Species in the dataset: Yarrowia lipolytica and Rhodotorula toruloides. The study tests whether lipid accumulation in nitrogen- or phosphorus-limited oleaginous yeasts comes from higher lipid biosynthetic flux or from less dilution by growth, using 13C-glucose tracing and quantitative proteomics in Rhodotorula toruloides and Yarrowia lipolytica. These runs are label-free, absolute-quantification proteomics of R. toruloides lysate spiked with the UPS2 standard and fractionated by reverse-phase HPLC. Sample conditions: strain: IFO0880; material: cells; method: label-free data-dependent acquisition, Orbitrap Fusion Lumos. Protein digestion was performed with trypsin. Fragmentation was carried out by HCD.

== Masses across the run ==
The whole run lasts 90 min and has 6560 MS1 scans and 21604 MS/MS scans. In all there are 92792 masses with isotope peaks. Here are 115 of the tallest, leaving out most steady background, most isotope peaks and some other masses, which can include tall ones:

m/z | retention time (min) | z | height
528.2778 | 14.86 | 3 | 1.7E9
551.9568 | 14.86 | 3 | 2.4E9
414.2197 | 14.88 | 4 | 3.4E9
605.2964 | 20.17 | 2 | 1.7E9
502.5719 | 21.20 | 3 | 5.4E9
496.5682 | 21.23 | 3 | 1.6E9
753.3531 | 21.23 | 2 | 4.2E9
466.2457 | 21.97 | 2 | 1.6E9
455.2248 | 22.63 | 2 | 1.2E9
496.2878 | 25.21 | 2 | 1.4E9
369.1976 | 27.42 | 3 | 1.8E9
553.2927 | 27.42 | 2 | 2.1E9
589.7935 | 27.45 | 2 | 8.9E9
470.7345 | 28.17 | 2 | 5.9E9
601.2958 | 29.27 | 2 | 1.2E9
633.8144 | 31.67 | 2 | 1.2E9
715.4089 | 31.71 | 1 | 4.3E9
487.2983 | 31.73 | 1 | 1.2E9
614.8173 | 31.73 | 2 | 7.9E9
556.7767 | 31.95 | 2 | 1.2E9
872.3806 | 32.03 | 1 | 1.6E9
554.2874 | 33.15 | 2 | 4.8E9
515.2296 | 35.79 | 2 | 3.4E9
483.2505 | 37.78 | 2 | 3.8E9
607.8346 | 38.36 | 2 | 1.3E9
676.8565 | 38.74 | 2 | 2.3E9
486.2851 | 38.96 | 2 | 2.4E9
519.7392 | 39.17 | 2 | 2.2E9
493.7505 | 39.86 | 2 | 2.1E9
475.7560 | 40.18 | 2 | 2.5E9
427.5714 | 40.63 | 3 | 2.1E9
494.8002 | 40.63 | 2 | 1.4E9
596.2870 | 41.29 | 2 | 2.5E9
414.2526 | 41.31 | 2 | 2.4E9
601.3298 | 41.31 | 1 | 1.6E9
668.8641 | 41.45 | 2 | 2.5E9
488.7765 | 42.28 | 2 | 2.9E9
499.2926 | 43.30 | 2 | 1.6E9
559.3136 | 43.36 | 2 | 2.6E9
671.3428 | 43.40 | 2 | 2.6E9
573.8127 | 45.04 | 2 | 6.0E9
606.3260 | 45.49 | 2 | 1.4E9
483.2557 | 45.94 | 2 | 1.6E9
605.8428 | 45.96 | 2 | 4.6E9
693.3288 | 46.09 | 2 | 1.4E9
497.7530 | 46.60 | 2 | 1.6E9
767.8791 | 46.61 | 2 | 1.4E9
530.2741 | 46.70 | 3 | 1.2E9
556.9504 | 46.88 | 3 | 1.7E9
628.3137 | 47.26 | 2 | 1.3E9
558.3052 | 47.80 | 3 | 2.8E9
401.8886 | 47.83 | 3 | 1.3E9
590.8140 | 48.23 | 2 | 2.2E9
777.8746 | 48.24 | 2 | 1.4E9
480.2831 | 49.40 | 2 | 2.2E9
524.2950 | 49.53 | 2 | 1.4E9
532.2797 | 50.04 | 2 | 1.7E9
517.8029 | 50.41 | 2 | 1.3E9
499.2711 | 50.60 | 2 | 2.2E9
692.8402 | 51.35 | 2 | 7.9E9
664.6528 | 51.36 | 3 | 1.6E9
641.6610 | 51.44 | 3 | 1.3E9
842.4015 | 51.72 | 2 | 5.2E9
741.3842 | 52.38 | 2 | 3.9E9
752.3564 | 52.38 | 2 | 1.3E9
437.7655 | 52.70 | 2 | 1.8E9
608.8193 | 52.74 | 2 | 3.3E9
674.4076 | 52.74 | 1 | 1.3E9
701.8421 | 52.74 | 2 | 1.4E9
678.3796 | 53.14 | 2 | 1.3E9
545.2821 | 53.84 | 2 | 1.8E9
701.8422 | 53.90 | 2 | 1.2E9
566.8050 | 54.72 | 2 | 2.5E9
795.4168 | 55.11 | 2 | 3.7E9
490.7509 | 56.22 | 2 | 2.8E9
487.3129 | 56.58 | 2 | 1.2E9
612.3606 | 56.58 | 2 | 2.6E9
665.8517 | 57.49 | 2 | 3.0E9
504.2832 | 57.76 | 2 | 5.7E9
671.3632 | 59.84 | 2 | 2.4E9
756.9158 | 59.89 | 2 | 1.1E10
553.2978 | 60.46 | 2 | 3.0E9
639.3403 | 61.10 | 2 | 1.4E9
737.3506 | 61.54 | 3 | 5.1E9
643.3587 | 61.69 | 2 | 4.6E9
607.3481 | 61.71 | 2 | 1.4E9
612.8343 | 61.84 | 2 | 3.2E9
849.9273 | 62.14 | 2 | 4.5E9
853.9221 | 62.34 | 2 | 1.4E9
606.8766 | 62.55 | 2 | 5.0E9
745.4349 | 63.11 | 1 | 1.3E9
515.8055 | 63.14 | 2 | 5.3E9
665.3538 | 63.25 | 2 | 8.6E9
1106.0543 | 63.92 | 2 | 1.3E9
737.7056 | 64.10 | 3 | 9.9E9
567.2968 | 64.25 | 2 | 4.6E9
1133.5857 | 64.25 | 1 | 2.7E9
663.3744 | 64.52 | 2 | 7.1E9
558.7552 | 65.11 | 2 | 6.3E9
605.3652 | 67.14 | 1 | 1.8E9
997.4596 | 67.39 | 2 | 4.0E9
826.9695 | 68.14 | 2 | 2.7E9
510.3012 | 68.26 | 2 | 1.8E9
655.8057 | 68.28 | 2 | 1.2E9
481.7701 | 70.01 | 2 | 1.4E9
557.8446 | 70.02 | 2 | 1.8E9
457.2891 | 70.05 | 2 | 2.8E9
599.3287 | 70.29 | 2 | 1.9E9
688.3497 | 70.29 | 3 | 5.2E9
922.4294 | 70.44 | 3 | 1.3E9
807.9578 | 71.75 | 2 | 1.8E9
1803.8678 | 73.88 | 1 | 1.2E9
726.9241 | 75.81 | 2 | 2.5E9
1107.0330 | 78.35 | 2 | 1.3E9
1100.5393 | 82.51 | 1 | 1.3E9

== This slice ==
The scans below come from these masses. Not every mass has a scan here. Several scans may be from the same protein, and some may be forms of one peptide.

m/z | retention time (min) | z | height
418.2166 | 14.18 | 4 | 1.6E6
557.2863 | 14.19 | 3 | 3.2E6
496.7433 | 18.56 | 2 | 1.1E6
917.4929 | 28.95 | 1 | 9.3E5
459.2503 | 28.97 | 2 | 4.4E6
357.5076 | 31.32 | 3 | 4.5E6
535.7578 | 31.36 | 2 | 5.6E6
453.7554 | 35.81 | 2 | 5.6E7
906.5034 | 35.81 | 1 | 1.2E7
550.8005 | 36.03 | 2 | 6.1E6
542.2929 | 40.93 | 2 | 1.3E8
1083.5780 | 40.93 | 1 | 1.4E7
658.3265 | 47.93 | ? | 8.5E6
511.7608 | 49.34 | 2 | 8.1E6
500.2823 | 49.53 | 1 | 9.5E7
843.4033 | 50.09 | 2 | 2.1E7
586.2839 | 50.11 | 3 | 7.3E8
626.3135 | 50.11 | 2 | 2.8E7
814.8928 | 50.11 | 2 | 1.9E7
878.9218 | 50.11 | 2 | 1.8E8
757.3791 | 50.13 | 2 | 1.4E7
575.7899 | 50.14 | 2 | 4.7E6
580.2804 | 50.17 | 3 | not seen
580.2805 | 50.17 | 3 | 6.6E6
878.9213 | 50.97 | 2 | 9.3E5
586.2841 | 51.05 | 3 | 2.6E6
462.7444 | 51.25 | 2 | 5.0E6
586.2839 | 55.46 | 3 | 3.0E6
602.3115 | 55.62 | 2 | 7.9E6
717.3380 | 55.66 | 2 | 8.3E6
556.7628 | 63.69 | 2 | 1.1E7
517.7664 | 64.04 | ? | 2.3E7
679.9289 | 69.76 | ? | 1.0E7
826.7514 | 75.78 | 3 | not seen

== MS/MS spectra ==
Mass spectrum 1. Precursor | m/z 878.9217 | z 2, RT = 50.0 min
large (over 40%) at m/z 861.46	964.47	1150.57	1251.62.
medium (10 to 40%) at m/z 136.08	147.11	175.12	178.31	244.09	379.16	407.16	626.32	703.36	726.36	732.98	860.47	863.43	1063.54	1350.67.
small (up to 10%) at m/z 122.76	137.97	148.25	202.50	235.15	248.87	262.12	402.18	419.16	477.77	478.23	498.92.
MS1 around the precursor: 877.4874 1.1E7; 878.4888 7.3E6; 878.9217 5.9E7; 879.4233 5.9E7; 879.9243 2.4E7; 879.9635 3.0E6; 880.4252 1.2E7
Assignments:
mz,ion
147.11,y1 +K
726.36,y6
863.43,y7 +H
964.47,y8 +T
1063.54,y9 +V
1150.57,y10 +S
1251.62,y11 +T
626.32,y11^2+
1350.67,y12 +V
244.09,b3 +AGD
407.16,b4 +Y
379.16,a4
402.18,internal-THY
136.08,imm(Y)
Potential peptides: {"AGDYVTSVTHYSESIK": "99%"}

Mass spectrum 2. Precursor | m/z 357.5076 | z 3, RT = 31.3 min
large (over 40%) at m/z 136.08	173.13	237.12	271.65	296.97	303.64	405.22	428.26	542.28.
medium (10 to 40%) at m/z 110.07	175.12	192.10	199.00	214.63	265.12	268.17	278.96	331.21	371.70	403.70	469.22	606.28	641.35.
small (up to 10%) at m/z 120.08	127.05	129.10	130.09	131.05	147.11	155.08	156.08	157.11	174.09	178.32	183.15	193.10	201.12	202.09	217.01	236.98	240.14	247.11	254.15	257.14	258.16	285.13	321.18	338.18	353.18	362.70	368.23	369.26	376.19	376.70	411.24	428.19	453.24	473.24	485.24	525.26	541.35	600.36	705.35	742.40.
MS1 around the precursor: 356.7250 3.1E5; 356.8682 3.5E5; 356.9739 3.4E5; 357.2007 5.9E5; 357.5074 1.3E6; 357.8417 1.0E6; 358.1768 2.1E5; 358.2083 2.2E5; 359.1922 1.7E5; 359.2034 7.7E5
Assignments:
mz,ion
175.12,y1 +R
469.22,y3 +FM(ox)
606.28,y4 +H
303.64,y4^2+
705.35,y5 +V
353.18,y5^2+
403.70,y6^2+ +T
485.24,y7^2+ +Y
265.12,b2 +TY
157.11,y1-18
258.16,y2-64
405.22,y3-64
542.28,y4-64
271.65,y4-64^2+
641.35,y5-64
321.18,y5-64^2+
742.40,y6-64
371.70,y6-64^2+
453.24,y7-64^2+
247.11,b2-18
237.12,a2
338.18,internal-TVH
110.07,imm(H)
120.08,imm(F)
136.08,imm(Y)
Potential peptides: {"TYTVHFM(ox)R": "99%"}

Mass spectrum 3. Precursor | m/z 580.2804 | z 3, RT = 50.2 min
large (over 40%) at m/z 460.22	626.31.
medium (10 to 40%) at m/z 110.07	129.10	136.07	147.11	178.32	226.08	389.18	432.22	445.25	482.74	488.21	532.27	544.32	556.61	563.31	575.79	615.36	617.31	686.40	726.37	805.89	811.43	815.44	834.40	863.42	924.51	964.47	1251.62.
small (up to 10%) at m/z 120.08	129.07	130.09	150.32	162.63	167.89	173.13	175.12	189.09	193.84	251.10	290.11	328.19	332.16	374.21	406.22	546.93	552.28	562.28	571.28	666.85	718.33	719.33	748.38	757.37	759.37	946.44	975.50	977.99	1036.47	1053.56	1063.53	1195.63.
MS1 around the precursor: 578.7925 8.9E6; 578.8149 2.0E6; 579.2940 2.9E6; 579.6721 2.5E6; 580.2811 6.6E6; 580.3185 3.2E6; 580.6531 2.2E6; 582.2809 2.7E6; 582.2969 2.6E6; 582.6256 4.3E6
Against scan 1, this peptide measures about 18.01 Da lighter. The peaks in common include that scan's y1, y6, y7, y8, y11 and y11^2+. Moved by the same mass: that scan's b3 to 226.08.
Assignments:
mz,ion
147.11,y1 +K
726.37,y6
863.42,y7 +H
432.22,y7^2+
964.47,y8 +T
482.74,y8^2+
532.27,y9^2+ +V
575.79,y10^2+ +S
1251.62,y11 +T
626.31,y11^2+
757.37,y13^2+ +YV
805.89,y14^2+ +D(-h2o)
834.40,y15^2+ +G
129.07,b2 +AG
226.08,b3 +D(-h2o)
488.21,b5 +YV
129.10,y1-18
130.09,y1-17
617.31,y11-18^2+
666.85,y12-18^2+
748.38,y13-18^2+
460.22,a5
189.09,internal-TS
251.10,internal-YS
110.07,imm(H)
136.07,imm(Y)
Potential peptides: {"AGD(-h2o)YVTSVTHYSESIK": "85%"}

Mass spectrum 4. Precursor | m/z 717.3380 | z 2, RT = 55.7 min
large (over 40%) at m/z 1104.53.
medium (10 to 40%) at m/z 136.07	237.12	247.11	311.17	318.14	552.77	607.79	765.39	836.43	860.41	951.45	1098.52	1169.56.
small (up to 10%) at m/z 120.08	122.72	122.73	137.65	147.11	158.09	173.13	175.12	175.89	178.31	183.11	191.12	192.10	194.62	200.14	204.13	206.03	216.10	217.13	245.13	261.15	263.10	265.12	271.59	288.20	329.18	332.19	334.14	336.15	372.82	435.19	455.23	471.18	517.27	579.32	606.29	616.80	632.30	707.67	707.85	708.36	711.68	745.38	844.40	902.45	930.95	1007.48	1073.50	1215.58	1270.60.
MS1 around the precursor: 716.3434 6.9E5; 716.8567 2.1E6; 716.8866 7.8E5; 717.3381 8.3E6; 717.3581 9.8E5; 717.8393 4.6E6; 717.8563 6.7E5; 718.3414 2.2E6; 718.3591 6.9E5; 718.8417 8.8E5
Assignments:
mz,ion
175.12,y1 +R
288.20,y2 +L
579.32,y4 +YQ
765.39,y6 +GE
836.43,y7 +A
951.45,y8 +D
1098.52,y9 +F
1169.56,y10 +A
1270.60,y11 +T
265.12,b2 +YT
336.15,b3 +A
158.09,y1-17
247.11,b2-18
318.14,b3-18
237.12,a2
334.14,internal-AFD
435.19,internal-TAFD
120.08,imm(F)
136.07,imm(Y)
Potential peptides: {"YTAFDAGEYQLR": "99%"}
Likely co-fragmented peptide: LSQPFDLDNAAGGK (2+), giving y1 147.11, y2 204.13, y3 261.15, b3 329.18, y4 332.19, y6 517.27, y7 632.30, y8 745.38, y9 860.41, y10 1007.48, y11 1104.53

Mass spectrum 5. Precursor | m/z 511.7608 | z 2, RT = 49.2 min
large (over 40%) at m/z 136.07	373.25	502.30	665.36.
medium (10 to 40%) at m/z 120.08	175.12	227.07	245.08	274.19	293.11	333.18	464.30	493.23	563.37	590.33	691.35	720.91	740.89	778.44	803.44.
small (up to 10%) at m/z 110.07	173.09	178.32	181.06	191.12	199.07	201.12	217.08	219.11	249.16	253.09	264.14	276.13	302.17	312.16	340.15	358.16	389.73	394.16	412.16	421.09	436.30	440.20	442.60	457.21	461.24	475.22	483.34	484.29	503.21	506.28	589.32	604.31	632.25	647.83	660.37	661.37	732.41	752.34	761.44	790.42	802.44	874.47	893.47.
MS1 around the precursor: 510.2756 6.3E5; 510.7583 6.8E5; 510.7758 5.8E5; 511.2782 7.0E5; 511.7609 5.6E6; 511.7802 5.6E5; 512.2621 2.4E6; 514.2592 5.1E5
Assignments:
mz,ion
175.12,y1 +R
274.19,y2 +V
373.25,y3 +V
502.30,y4 +E
665.36,y5 +Y
333.18,y5^2+
778.44,y6 +L
389.73,y6^2+
893.47,y7 +D
245.08,b2 +ED
358.16,b3 +L
484.29,y4-18
227.07,b2-18
340.15,b3-18
503.21,b4-18
632.25,b5-18
217.08,a2
293.11,internal-YE
136.07,imm(Y)
Potential peptides: {"EDLYEVVR": "98%"}

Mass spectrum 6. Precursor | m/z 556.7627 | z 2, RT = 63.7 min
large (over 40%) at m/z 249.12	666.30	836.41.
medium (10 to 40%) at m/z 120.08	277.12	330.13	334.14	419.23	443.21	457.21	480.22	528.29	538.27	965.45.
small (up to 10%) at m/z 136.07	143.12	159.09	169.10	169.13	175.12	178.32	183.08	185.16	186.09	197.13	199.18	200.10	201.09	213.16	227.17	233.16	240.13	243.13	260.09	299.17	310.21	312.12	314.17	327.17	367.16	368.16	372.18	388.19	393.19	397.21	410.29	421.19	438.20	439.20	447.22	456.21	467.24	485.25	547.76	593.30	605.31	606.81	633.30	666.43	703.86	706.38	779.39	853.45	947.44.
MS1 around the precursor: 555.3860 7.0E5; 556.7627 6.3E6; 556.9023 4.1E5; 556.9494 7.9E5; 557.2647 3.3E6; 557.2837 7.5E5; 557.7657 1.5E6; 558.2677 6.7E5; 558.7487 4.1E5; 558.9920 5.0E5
Assignments:
mz,ion
175.12,y1 +R
393.19,y3 +SM
480.22,y4 +S
666.30,y5 +W
779.39,y6 +L
836.41,y7 +G
965.45,y8 +E
277.12,b2 +FE
334.14,b3 +G
447.22,b4 +L
633.30,b5 +W
947.44,y8-18
249.12,a2
419.23,a4
605.31,a5
547.76,precursor-18^2+
120.08,imm(F)
159.09,imm(W)
Potential peptides: {"FEGLWSSMR": "99%"}

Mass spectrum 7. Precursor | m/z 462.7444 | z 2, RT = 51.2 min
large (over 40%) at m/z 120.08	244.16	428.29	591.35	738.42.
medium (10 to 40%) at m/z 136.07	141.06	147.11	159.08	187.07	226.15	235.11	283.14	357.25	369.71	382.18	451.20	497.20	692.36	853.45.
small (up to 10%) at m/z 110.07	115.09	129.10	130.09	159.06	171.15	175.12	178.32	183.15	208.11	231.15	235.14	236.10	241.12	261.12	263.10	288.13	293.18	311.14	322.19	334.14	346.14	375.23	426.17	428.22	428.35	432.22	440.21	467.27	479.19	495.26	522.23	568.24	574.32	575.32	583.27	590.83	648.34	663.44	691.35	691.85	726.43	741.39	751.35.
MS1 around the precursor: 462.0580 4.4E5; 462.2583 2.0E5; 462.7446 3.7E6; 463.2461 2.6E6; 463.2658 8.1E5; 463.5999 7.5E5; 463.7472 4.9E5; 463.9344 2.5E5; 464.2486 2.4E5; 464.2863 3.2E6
Assignments:
mz,ion
147.11,y1 +K
244.16,y2 +P
357.25,y3 +L
428.29,y4 +A
591.35,y5 +Y
738.42,y6 +F
369.71,y6^2+
853.45,y7 +D
187.07,b2 +AD
334.14,b3 +F
497.20,b4 +Y
568.24,b5 +A
129.10,y1-18
130.09,y1-17
226.15,y2-18
574.32,y5-17
479.19,b4-18
159.08,a2
235.11,internal-YA
263.10,internal-DF
283.14,internal-FY-28
311.14,internal-FY
382.18,internal-FYA
426.17,internal-DFY
495.26,internal-FYAL
120.08,imm(F)
136.07,imm(Y)
Potential peptides: {"ADFYALPK": "99%"}

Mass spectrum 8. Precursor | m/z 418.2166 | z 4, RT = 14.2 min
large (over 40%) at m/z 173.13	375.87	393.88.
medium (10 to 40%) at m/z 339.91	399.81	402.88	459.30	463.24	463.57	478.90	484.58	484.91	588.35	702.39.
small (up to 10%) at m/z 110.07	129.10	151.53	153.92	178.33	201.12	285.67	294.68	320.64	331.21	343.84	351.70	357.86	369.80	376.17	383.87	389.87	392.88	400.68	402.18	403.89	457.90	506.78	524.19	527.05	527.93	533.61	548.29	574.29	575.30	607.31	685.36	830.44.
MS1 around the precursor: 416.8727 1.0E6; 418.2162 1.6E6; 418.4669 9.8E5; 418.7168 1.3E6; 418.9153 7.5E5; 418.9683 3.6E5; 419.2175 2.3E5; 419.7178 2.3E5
Assignments:
mz,ion
459.30,y4
588.35,y5 +E
294.68,y5^2+
702.39,y6 +N
351.70,y6^2+
830.44,y7 +Q
607.31,y10^2+ +HM(ox)V
201.12,b2 +SL
129.10,y1-18
285.67,y5-18^2+
685.36,y6-17
173.13,a2
110.07,imm(H)
Potential peptides: {"SLQQHM(ox)VQNEGVRK": "90%"}

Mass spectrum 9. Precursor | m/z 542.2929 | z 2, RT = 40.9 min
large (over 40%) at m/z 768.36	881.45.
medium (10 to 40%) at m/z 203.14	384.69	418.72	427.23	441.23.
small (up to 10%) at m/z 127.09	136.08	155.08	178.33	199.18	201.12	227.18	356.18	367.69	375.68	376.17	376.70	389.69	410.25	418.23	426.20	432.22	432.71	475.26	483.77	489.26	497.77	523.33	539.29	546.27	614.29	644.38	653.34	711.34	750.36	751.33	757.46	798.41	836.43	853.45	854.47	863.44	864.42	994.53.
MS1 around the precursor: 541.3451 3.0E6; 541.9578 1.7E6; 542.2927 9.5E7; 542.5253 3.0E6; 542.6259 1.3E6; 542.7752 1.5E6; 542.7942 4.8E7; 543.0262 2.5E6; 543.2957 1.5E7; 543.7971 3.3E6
Assignments:
mz,ion
203.14,y2 +LA
155.08,b2 +GP
410.25,b4 +VR
539.29,b5 +E
653.34,b6 +N
768.36,b7 +D
384.69,b7^2+
881.45,b8 +I
441.23,b8^2+
994.53,b9 +L
497.77,b9^2+
750.36,b7-18
751.33,b7-17
375.68,b7-18^2+
376.17,b7-17^2+
863.44,b8-18
864.42,b8-17
432.22,b8-18^2+
432.71,b8-17^2+
489.26,b9-17^2+
127.09,a2
853.45,a8
199.18,internal-IL-28
227.18,internal-IL
711.34,internal-PVREND
Potential peptides: {"GPVRENDILA": "99%"}

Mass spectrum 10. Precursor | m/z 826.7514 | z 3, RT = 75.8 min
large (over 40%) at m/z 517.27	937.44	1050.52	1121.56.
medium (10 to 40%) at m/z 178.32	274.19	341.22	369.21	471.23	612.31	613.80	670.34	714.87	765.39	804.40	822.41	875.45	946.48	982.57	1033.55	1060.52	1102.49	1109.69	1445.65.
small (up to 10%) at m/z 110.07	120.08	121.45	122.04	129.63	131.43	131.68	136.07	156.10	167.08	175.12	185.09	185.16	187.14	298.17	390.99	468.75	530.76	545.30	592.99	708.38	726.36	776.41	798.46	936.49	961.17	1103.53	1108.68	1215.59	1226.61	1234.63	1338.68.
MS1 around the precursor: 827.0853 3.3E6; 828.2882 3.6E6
Assignments:
mz,ion
175.12,y1 +R
274.19,y2 +V
545.30,y5 +VGD
765.39,y7 +GY
822.41,y8 +G
937.44,y9 +D
1050.52,y10 +I
1121.56,y11 +A
1234.63,y12 +L
471.23,b4
804.40,b7 +LGY
946.48,b9 +AA
1060.52,b10 +N
530.76,b10^2+
714.87,b14^2+
613.80,b12-18^2+
670.34,b13-18^2+
776.41,a7
167.08,internal-PS-18
185.09,internal-PS
298.17,internal-PSL
369.21,internal-PSLA
110.07,imm(H)
120.08,imm(F)
136.07,imm(Y)
Potential peptides: {"SFHVLGYAANPSLAIDGGYVGDVR": "99%"}

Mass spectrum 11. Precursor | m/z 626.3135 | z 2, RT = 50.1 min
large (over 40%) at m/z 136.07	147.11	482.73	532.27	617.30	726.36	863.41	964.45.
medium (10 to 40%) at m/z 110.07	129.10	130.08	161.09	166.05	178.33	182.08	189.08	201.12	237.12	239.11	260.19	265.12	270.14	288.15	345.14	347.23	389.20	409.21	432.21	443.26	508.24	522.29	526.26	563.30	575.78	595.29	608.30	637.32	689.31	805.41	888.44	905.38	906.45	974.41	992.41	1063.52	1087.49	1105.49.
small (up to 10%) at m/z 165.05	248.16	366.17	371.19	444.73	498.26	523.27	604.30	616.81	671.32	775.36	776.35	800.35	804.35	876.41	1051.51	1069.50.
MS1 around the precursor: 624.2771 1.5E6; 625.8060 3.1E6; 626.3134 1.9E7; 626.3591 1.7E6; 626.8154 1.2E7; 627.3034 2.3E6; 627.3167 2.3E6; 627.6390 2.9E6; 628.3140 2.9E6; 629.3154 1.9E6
Against scan 1, the neutral mass is about 505.22 Da lighter. The two peak together, so the shorter may have broken off the longer in the ion source. Recurring here: that scan's y1, y6, y7, y8 and y9.
Assignments:
mz,ion
147.11,y1 +K
260.19,y2 +I
347.23,y3 +S
563.30,y5 +SE
726.36,y6 +Y
863.41,y7 +H
432.21,y7^2+
964.45,y8 +T
482.73,y8^2+
1063.52,y9 +V
532.27,y9^2+
575.78,y10^2+ +S
189.08,b2 +TS
288.15,b3 +V
389.20,b4 +T
526.26,b5 +H
689.31,b6 +Y
776.35,b7 +S
905.38,b8 +E
992.41,b9 +S
1105.49,b10 +I
129.10,y1-18
130.08,y1-17
523.27,y9-18^2+
270.14,b3-18
371.19,b4-18
508.24,b5-18
974.41,b9-18
1087.49,b10-18
161.09,a2
498.26,a5
617.30,precursor-18^2+
201.12,internal-VT
239.11,internal-TH
110.07,imm(H)
136.07,imm(Y)
Potential peptides: {"TSVTHYSESIK": "99%"}

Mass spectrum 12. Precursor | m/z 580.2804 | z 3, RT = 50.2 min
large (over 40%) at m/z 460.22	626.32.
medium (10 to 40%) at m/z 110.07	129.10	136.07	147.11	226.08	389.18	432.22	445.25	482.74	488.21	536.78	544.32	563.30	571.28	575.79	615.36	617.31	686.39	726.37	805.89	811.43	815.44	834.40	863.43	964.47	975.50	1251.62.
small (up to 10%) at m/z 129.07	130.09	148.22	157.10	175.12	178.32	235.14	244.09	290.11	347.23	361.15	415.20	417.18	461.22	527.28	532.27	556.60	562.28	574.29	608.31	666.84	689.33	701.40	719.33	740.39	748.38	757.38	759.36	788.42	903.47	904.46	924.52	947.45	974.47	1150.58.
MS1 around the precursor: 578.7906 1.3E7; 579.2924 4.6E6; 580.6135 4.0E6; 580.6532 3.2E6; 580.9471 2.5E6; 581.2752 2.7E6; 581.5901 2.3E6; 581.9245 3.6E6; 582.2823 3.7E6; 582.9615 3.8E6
Assignments:
mz,ion
147.11,y1 +K
347.23,y3 +SI
563.30,y5 +SE
726.37,y6 +Y
863.43,y7 +H
432.22,y7^2+
964.47,y8 +T
482.74,y8^2+
532.27,y9^2+ +V
1150.58,y10 +S
575.79,y10^2+
1251.62,y11 +T
626.32,y11^2+
757.38,y13^2+ +YV
805.89,y14^2+ +D(-h2o)
834.40,y15^2+ +G
556.60,y15^3+
129.07,b2 +AG
226.08,b3 +D(-h2o)
488.21,b5 +YV
129.10,y1-18
130.09,y1-17
947.45,y8-17
617.31,y11-18^2+
666.84,y12-18^2+
748.38,y13-18^2+
460.22,a5
417.18,internal-GD(-h2o)YV
110.07,imm(H)
136.07,imm(Y)
Potential peptides: {"AGD(-h2o)YVTSVTHYSESIK": "35%", "AGDYVT(-h2o)SVTHYSESIK": "30%"}

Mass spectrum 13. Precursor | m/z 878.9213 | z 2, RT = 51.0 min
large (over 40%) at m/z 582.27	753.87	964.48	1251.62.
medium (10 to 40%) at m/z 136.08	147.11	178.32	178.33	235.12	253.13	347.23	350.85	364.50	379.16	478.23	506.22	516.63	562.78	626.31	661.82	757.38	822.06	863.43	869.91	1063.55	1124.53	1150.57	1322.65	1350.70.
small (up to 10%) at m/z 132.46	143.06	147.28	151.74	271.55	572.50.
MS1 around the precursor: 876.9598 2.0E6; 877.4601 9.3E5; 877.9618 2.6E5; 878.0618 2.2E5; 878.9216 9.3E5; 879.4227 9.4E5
Same precursor as scan 1. The peaks in common include that scan's y1, y7, y8, y9, y10, y11, y11^2+ and y12.
Assignments:
mz,ion
147.11,y1 +K
347.23,y3 +SI
863.43,y7
964.48,y8 +T
1063.55,y9 +V
1150.57,y10 +S
1251.62,y11 +T
626.31,y11^2+
1350.70,y12 +V
757.38,y13^2+ +Y
506.22,b5
478.23,a5
869.91,precursor-18^2+
136.08,imm(Y)
Potential peptides: {"AGDYVTSVTHYSESIK": "99%"}

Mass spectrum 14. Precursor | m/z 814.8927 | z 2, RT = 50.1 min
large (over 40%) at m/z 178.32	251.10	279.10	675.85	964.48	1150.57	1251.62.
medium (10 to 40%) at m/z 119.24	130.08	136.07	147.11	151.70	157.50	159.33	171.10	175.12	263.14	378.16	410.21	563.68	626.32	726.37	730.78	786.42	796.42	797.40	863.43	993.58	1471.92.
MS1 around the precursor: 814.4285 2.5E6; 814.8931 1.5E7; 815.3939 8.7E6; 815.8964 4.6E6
Relative to scan 13, the neutral mass is about 128.06 Da lighter. Recurring here: that scan's y1, y7, y8, y10, y11 and y11^2+. Moved by the same mass: that scan's b5 to 378.16 (b3 here).
Assignments:
mz,ion
147.11,y1 +K
726.37,y6
863.43,y7 +H
964.48,y8 +T
1150.57,y10 +SV
1251.62,y11 +T
626.32,y11^2+
675.85,y12^2+ +V
279.10,b2 +DY
378.16,b3 +V
130.08,y1-17
251.10,a2
263.14,internal-YV
136.07,imm(Y)
Potential peptides: {"DYVTSVTHYSESIK": "99%"}

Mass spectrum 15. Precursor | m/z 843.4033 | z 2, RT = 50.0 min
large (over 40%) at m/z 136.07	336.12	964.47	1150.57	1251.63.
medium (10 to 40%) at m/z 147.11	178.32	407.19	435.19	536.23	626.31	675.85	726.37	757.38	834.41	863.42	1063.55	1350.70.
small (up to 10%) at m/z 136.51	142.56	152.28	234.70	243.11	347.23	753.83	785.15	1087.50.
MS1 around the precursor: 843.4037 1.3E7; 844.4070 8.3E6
Relative to scan 14, this peptide measures about 57.02 Da heavier. The two peak together, so the shorter may have broken off the longer in the ion source. The peaks in common include scan 14's y1, y6, y7, y8, y10, y11, y11^2+ and y12^2+. Moved by the same mass: scan 14's b2 to 336.12 (b3 here), b3 to 435.19 (b4 here).
Assignments:
mz,ion
147.11,y1 +K
347.23,y3 +SI
726.37,y6 +YSE
863.42,y7 +H
964.47,y8 +T
1063.55,y9 +V
1150.57,y10 +S
1251.63,y11 +T
626.31,y11^2+
1350.70,y12 +V
675.85,y12^2+
757.38,y13^2+ +Y
336.12,b3 +GDY
435.19,b4 +V
536.23,b5 +T
407.19,a4
834.41,precursor-18^2+
136.07,imm(Y)
Potential peptides: {"GDYVTSVTHYSESIK": "99%"}

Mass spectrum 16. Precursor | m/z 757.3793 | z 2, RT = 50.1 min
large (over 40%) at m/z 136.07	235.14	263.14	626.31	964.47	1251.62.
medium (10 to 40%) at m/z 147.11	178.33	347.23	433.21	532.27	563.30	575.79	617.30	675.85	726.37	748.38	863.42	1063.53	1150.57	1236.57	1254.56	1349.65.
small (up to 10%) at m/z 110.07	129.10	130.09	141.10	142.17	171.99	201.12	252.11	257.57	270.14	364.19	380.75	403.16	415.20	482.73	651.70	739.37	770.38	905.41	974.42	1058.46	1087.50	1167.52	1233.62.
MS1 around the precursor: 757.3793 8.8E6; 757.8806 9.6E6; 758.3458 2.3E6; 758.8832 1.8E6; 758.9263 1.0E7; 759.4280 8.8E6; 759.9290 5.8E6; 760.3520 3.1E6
Compared with scan 14, this peptide measures about 115.03 Da lighter. The two peak together, so the shorter may have broken off the longer in the ion source. Recurring here: scan 14's y1, y6, y7, y8, y10, y11, y11^2+ and y12^2+. Shifted by that mass: scan 14's b3 to 263.14 (b2 here).
Assignments:
mz,ion
147.11,y1 +K
347.23,y3 +SI
563.30,y5 +SE
726.37,y6 +Y
863.42,y7 +H
964.47,y8 +T
482.73,y8^2+
1063.53,y9 +V
532.27,y9^2+
1150.57,y10 +S
575.79,y10^2+
1251.62,y11 +T
626.31,y11^2+
675.85,y12^2+ +V
263.14,b2 +YV
364.19,b3 +T
1167.52,b10
1254.56,b11 +S
129.10,y1-18
130.09,y1-17
1233.62,y11-18
617.30,y11-18^2+
433.21,b4-18
770.38,b7-18
1349.65,b12-18
235.14,a2
748.38,precursor-18^2+
201.12,internal-VT
110.07,imm(H)
136.07,imm(Y)
Potential peptides: {"YVTSVTHYSESIK": "99%"}

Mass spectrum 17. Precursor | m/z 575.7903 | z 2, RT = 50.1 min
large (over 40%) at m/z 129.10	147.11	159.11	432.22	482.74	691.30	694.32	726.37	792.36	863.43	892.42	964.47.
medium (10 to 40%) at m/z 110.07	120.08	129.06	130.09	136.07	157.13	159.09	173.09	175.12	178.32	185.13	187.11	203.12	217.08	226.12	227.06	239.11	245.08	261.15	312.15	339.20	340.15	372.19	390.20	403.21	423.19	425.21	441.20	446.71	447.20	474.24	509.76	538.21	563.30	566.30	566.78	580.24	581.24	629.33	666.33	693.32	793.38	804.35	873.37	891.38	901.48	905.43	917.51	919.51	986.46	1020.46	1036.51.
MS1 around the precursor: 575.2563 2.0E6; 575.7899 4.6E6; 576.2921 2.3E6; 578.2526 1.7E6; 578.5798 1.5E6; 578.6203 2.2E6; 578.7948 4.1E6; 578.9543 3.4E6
Relative to scan 11, the neutral mass is about 101.05 Da lighter. The two peak together, so the shorter may have broken off the longer in the ion source. Recurring here: that scan's y1, y5, y6, y7, y7^2+, y8 and y8^2+. Moved by the same mass: that scan's b3 to 187.11 (b2 here), b5 to 425.21 (b4 here), b8 to 804.35 (b7 here), b9 to 891.38 (b8 here).
Assignments:
mz,ion
147.11,y1 +K
563.30,y5
726.37,y6 +Y
863.43,y7 +H
432.22,y7^2+
964.47,y8 +T
482.74,y8^2+
187.11,b2 +SV
425.21,b4 +TH
804.35,b7 +YSE
891.38,b8 +S
129.10,y1-18
130.09,y1-17
873.37,b8-18
986.46,b9-18
159.11,a2
566.78,precursor-18^2+
110.07,imm(H)
136.07,imm(Y)
Potential peptides: {"SVTHYSESIK": "99%"}

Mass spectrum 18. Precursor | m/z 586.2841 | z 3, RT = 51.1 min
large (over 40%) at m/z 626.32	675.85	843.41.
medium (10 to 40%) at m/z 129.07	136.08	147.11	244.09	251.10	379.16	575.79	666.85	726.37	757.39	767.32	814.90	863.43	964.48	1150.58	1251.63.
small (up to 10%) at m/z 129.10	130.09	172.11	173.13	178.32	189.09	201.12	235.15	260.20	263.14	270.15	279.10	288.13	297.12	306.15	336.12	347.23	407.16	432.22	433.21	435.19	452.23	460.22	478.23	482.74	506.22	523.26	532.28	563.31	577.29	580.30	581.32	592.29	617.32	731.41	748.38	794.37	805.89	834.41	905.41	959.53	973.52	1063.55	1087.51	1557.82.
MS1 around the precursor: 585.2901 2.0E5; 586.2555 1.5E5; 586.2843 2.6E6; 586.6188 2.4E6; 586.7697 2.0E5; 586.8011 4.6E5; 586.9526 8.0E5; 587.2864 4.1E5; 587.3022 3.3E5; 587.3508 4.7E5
The same neutral mass as scan 1, in a different charge state. The peaks in common include that scan's y1, y6, y7, y8, y9, y10, y11 and y11^2+.
Assignments:
mz,ion
147.11,y1 +K
260.20,y2 +I
347.23,y3 +S
563.31,y5 +SE
726.37,y6 +Y
863.43,y7 +H
432.22,y7^2+
964.48,y8 +T
482.74,y8^2+
1063.55,y9 +V
532.28,y9^2+
1150.58,y10 +S
575.79,y10^2+
1251.63,y11 +T
626.32,y11^2+
675.85,y12^2+ +V
757.39,y13^2+ +Y
814.90,y14^2+ +D
843.41,y15^2+ +G
129.07,b2 +AG
244.09,b3 +D
407.16,b4 +Y
506.22,b5 +V
129.10,y1-18
130.09,y1-17
617.32,y11-18^2+
666.85,y12-18^2+
748.38,y13-18^2+
805.89,y14-18^2+
834.41,y15-18^2+
379.16,a4
478.23,a5
173.13,internal-VT-28
189.09,internal-TS
201.12,internal-VT
235.15,internal-YV-28
251.10,internal-YS
263.14,internal-YV
279.10,internal-DY
336.12,internal-GDY
435.19,internal-GDYV
136.08,imm(Y)
Potential peptides: {"AGDYVTSVTHYSESIK": "99%"}

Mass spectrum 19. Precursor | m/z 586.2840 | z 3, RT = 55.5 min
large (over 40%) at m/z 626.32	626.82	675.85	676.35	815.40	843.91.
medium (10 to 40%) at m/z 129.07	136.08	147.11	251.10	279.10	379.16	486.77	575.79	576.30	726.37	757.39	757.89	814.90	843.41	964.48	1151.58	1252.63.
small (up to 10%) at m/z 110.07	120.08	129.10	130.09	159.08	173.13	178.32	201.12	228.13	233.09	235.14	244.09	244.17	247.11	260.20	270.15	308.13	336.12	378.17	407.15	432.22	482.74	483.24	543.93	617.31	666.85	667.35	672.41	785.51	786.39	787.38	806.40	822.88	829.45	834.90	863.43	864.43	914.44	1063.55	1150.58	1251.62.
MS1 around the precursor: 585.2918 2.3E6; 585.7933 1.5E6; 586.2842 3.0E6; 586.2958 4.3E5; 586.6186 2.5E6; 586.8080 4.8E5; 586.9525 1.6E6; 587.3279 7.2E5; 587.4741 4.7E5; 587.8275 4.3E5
The same precursor as scan 18, but 4 min later. Recurring here: that scan's y10, y10^2+, y11, y11^2+, y12^2+, y13^2+, y14^2+ and y15^2+.
Assignments:
mz,ion
147.11,y1 +K
260.20,y2 +I
726.37,y6
863.43,y7 +H
432.22,y7^2+
964.48,y8 +T
482.74,y8^2+
1063.55,y9 +V
1150.58,y10 +S
575.79,y10^2+
1251.62,y11 +T
626.32,y11^2+
675.85,y12^2+ +V
757.39,y13^2+ +Y
814.90,y14^2+ +D
843.41,y15^2+ +G
129.07,b2 +AG
244.09,b3 +D
407.15,b4 +Y
129.10,y1-18
130.09,y1-17
617.31,y11-18^2+
666.85,y12-18^2+
834.90,y15-17^2+
379.16,a4
336.12,internal-GDY
378.17,internal-DYV
110.07,imm(H)
136.08,imm(Y)
576.30,y10^2+ isotope
626.82,y11^2+ isotope
667.35,y12-18^2+ isotope
864.43,y7 isotope
1151.58,y10 isotope
1252.63,y11 isotope
Potential peptides: {"AGDYVTSVTHYSESIK": "99%"}

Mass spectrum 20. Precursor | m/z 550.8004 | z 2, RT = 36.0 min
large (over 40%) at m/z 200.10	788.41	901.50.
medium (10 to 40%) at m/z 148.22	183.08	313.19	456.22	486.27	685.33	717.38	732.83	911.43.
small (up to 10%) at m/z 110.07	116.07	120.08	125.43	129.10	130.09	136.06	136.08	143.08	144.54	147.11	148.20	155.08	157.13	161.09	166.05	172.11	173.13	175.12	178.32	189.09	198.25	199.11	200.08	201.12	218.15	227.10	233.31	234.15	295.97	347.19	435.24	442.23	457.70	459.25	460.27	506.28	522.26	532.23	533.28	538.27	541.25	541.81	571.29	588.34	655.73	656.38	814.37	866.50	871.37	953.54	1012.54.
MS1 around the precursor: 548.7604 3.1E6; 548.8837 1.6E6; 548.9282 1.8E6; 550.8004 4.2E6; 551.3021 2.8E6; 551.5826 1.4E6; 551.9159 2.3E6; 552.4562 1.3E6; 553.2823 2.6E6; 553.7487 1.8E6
Assignments:
mz,ion
147.11,y1 +K
218.15,y2 +A
347.19,y3 +E
460.27,y4 +L
588.34,y5 +Q
717.38,y6 +E
788.41,y7 +A
901.50,y8 +L
200.10,b2 +AQ
313.19,b3 +L
129.10,y1-18
130.09,y1-17
201.12,y2-17
1012.54,y9-17
506.28,y9-18^2+
183.08,b2-17
172.11,a2
442.23,internal-QLAE
Potential peptides: {"AQLAEQLEAK": "99%"}

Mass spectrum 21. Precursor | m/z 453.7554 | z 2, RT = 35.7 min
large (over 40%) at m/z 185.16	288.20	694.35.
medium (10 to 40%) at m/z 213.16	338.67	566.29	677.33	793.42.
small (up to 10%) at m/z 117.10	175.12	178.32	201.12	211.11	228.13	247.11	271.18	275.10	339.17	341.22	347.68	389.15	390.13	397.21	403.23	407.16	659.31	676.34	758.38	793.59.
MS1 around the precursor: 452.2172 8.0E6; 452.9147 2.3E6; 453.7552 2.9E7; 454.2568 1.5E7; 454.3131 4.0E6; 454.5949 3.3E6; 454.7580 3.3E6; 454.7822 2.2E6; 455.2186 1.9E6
Assignments:
mz,ion
175.12,y1 +R
288.20,y2 +I
403.23,y3 +D
566.29,y4 +Y
694.35,y5 +Q
347.68,y5^2+
793.42,y6 +V
397.21,y6^2+
213.16,b2 +IV
341.22,b3 +Q
271.18,y2-17
676.34,y5-18
677.33,y5-17
338.67,y5-18^2+
339.17,y5-17^2+
185.16,a2
228.13,internal-VQ
407.16,internal-QYD
Potential peptides: {"IVQYDIR": "99%"}

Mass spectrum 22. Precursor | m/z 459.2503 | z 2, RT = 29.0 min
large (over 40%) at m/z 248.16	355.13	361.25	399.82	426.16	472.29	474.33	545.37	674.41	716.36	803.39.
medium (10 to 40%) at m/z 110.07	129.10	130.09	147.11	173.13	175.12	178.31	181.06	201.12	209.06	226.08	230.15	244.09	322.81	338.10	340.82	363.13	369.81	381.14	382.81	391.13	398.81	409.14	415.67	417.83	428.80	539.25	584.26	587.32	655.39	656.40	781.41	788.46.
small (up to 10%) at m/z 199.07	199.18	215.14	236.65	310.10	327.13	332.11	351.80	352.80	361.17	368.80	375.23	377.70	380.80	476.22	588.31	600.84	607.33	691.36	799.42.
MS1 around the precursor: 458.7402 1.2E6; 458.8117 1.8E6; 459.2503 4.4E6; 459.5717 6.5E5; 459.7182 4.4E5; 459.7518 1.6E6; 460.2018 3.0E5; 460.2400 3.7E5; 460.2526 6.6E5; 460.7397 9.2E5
Assignments:
mz,ion
147.11,y1 +K
248.16,y2 +T
361.25,y3 +L
474.33,y4 +L
545.37,y5 +A
674.41,y6 +E
788.46,y7 +N
244.09,b2 +EN
129.10,y1-18
130.09,y1-17
230.15,y2-18
656.40,y6-18
226.08,b2-18
355.13,b3-18
426.16,b4-18
539.25,b5-18
Potential peptides: {"ENEALLTK": "99%"}

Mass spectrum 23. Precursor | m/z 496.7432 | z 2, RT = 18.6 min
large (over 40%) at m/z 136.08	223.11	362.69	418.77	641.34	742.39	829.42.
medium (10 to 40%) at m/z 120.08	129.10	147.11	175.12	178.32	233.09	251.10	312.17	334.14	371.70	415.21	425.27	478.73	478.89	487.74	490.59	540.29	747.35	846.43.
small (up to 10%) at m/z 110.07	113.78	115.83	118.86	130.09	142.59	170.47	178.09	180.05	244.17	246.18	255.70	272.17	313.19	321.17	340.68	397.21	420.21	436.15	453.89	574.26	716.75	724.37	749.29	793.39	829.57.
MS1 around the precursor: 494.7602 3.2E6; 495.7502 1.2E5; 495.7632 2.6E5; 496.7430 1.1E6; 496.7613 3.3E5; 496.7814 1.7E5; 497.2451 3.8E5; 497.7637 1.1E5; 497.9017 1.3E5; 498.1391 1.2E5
Assignments:
mz,ion
175.12,y1 +R
425.27,y3 +IH
540.29,y4 +D
641.34,y5 +T
321.17,y5^2+
742.39,y6 +T
371.70,y6^2+
829.42,y7 +S
415.21,y7^2+
251.10,b2 +YS
724.37,y6-18
362.69,y6-18^2+
233.09,b2-18
334.14,b3-18
223.11,a2
487.74,precursor-18^2+
110.07,imm(H)
136.08,imm(Y)
Potential peptides: {"YSTTDIHR": "99%"}

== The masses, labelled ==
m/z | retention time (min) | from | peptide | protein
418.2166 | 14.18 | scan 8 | SLQQHM(ox)VQNEGVRK | BY PROTMAP: gi|472583649|gb|EMS21273.1| stress-induced-phosphoprotein 1 [Rhodosporidium toruloides NP11] gi|647403308|emb|CDR49450.1| RHTO0S26e02036g1_1 [Rhodosporidium toruloides] (A0A0K3CDB1)
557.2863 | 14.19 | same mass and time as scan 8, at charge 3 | SLQQHM(ox)VQNEGVRK | BY PROTMAP: gi|472583649|gb|EMS21273.1| stress-induced-phosphoprotein 1 [Rhodosporidium toruloides NP11] gi|647403308|emb|CDR49450.1| RHTO0S26e02036g1_1 [Rhodosporidium toruloides] (A0A0K3CDB1)
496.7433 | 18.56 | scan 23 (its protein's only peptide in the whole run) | YSTTDIHR | RHTO0S04e01750g1_1 (A0A061ANE2) (rests on one peptide)
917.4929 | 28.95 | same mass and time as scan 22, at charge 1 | ENEALLTK | DNA-directed RNA polymerase III subunit RPC3 (A0A0K3CD82)
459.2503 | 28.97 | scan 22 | ENEALLTK | DNA-directed RNA polymerase III subunit RPC3 (A0A0K3CD82)
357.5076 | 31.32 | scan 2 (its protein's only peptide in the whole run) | TYTVHFM(ox)R | Ribosome production factor 2 homolog (A0A0K3CGS0) (rests on one peptide)
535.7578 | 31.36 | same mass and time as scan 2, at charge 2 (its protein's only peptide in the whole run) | TYTVHFM(ox)R | Ribosome production factor 2 homolog (A0A0K3CGS0) (rests on one peptide)
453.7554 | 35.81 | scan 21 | IVQYDIR | Pre-mRNA-processing factor 17 (A0A0K3CKP2)
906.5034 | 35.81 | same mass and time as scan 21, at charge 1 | IVQYDIR | Pre-mRNA-processing factor 17 (A0A0K3CKP2)
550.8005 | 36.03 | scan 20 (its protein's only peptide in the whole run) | AQLAEQLEAK | Proteophosphoglycan ppg4 (A0A0K3CB23) (rests on one peptide)
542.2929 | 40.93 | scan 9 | GPVRENDILA | RHTO0S08e05512g1_1 (A0A061B1H8)
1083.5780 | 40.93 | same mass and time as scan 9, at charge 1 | GPVRENDILA | RHTO0S08e05512g1_1 (A0A061B1H8)
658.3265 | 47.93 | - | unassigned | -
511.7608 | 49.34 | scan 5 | EDLYEVVR | DNA-directed RNA polymerase III subunit RPC3 (A0A0K3CD82)
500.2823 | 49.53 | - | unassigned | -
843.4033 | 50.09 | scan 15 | GDYVTSVTHYSESIK | BY PROTMAP: gi|472583649|gb|EMS21273.1| stress-induced-phosphoprotein 1 [Rhodosporidium toruloides NP11] gi|647403308|emb|CDR49450.1| RHTO0S26e02036g1_1 [Rhodosporidium toruloides] (A0A0K3CDB1)
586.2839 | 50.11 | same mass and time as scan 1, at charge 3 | AGDYVTSVTHYSESIK | BY PROTMAP: gi|472583649|gb|EMS21273.1| stress-induced-phosphoprotein 1 [Rhodosporidium toruloides NP11] gi|647403308|emb|CDR49450.1| RHTO0S26e02036g1_1 [Rhodosporidium toruloides] (A0A0K3CDB1)
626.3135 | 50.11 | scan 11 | TSVTHYSESIK | BY PROTMAP: gi|472583649|gb|EMS21273.1| stress-induced-phosphoprotein 1 [Rhodosporidium toruloides NP11] gi|647403308|emb|CDR49450.1| RHTO0S26e02036g1_1 [Rhodosporidium toruloides] (A0A0K3CDB1)
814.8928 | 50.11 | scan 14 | DYVTSVTHYSESIK | BY PROTMAP: gi|472583649|gb|EMS21273.1| stress-induced-phosphoprotein 1 [Rhodosporidium toruloides NP11] gi|647403308|emb|CDR49450.1| RHTO0S26e02036g1_1 [Rhodosporidium toruloides] (A0A0K3CDB1)
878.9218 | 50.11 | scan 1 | AGDYVTSVTHYSESIK | BY PROTMAP: gi|472583649|gb|EMS21273.1| stress-induced-phosphoprotein 1 [Rhodosporidium toruloides NP11] gi|647403308|emb|CDR49450.1| RHTO0S26e02036g1_1 [Rhodosporidium toruloides] (A0A0K3CDB1)
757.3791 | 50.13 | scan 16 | YVTSVTHYSESIK | BY PROTMAP: gi|472583649|gb|EMS21273.1| stress-induced-phosphoprotein 1 [Rhodosporidium toruloides NP11] gi|647403308|emb|CDR49450.1| RHTO0S26e02036g1_1 [Rhodosporidium toruloides] (A0A0K3CDB1)
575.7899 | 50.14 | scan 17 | SVTHYSESIK | BY PROTMAP: gi|472583649|gb|EMS21273.1| stress-induced-phosphoprotein 1 [Rhodosporidium toruloides NP11] gi|647403308|emb|CDR49450.1| RHTO0S26e02036g1_1 [Rhodosporidium toruloides] (A0A0K3CDB1)
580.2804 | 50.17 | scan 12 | AGD(-h2o)YVTSVTHYSESIK (only a guess) | BY PROTMAP: gi|472583649|gb|EMS21273.1| stress-induced-phosphoprotein 1 [Rhodosporidium toruloides NP11] gi|647403308|emb|CDR49450.1| RHTO0S26e02036g1_1 [Rhodosporidium toruloides] (A0A0K3CDB1), if the peptide is right
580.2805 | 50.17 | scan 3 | AGD(-h2o)YVTSVTHYSESIK | BY PROTMAP: gi|472583649|gb|EMS21273.1| stress-induced-phosphoprotein 1 [Rhodosporidium toruloides NP11] gi|647403308|emb|CDR49450.1| RHTO0S26e02036g1_1 [Rhodosporidium toruloides] (A0A0K3CDB1)
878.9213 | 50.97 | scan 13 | AGDYVTSVTHYSESIK | BY PROTMAP: gi|472583649|gb|EMS21273.1| stress-induced-phosphoprotein 1 [Rhodosporidium toruloides NP11] gi|647403308|emb|CDR49450.1| RHTO0S26e02036g1_1 [Rhodosporidium toruloides] (A0A0K3CDB1)
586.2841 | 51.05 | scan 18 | AGDYVTSVTHYSESIK | BY PROTMAP: gi|472583649|gb|EMS21273.1| stress-induced-phosphoprotein 1 [Rhodosporidium toruloides NP11] gi|647403308|emb|CDR49450.1| RHTO0S26e02036g1_1 [Rhodosporidium toruloides] (A0A0K3CDB1)
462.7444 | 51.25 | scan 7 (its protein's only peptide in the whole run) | ADFYALPK | carnosine N-methyltransferase (A0A061ATG2) (rests on one peptide)
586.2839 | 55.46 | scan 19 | AGDYVTSVTHYSESIK | BY PROTMAP: gi|472583649|gb|EMS21273.1| stress-induced-phosphoprotein 1 [Rhodosporidium toruloides NP11] gi|647403308|emb|CDR49450.1| RHTO0S26e02036g1_1 [Rhodosporidium toruloides] (A0A0K3CDB1)
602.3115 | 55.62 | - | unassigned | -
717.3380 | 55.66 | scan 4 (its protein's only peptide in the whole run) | YTAFDAGEYQLR | Uncharacterized protein (A0A2S9ZYN1) (rests on one peptide)
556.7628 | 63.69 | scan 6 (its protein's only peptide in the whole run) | FEGLWSSMR | Uncharacterized protein (A0A0K3CT86) (rests on one peptide)
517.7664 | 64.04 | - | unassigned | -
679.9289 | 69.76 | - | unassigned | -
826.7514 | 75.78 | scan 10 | SFHVLGYAANPSLAIDGGYVGDVR | Pre-mRNA-processing factor 17 (A0A0K3CKP2)

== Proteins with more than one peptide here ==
- Scans 1, 3, 8, 11, 13, 14, 15, 16, 17, 18 and 19: 7 peptides of BY PROTMAP: gi|472583649|gb|EMS21273.1| stress-induced-phosphoprotein 1 [Rhodosporidium toruloides NP11] gi|647403308|emb|CDR49450.1| RHTO0S26e02036g1_1 [Rhodosporidium toruloides] (FGENESH: predicted gene_4.209, A0A0K3CDB1). These scans cover residues 157-172 and 306-319 of its 335 residues. Scan 12 may belong here too.
- Scans 5 and 22: 2 peptides of DNA-directed RNA polymerase III subunit RPC3 (FGENESH: predicted gene_4.142, A0A0K3CD82). These scans cover residues 132-139 and 569-576 of its 616 residues.
- Scans 10 and 21: 2 peptides of Pre-mRNA-processing factor 17 (FGENESH: predicted gene_10.216, A0A0K3CKP2). These scans cover residues 154-177 and 468-474 of its 647 residues.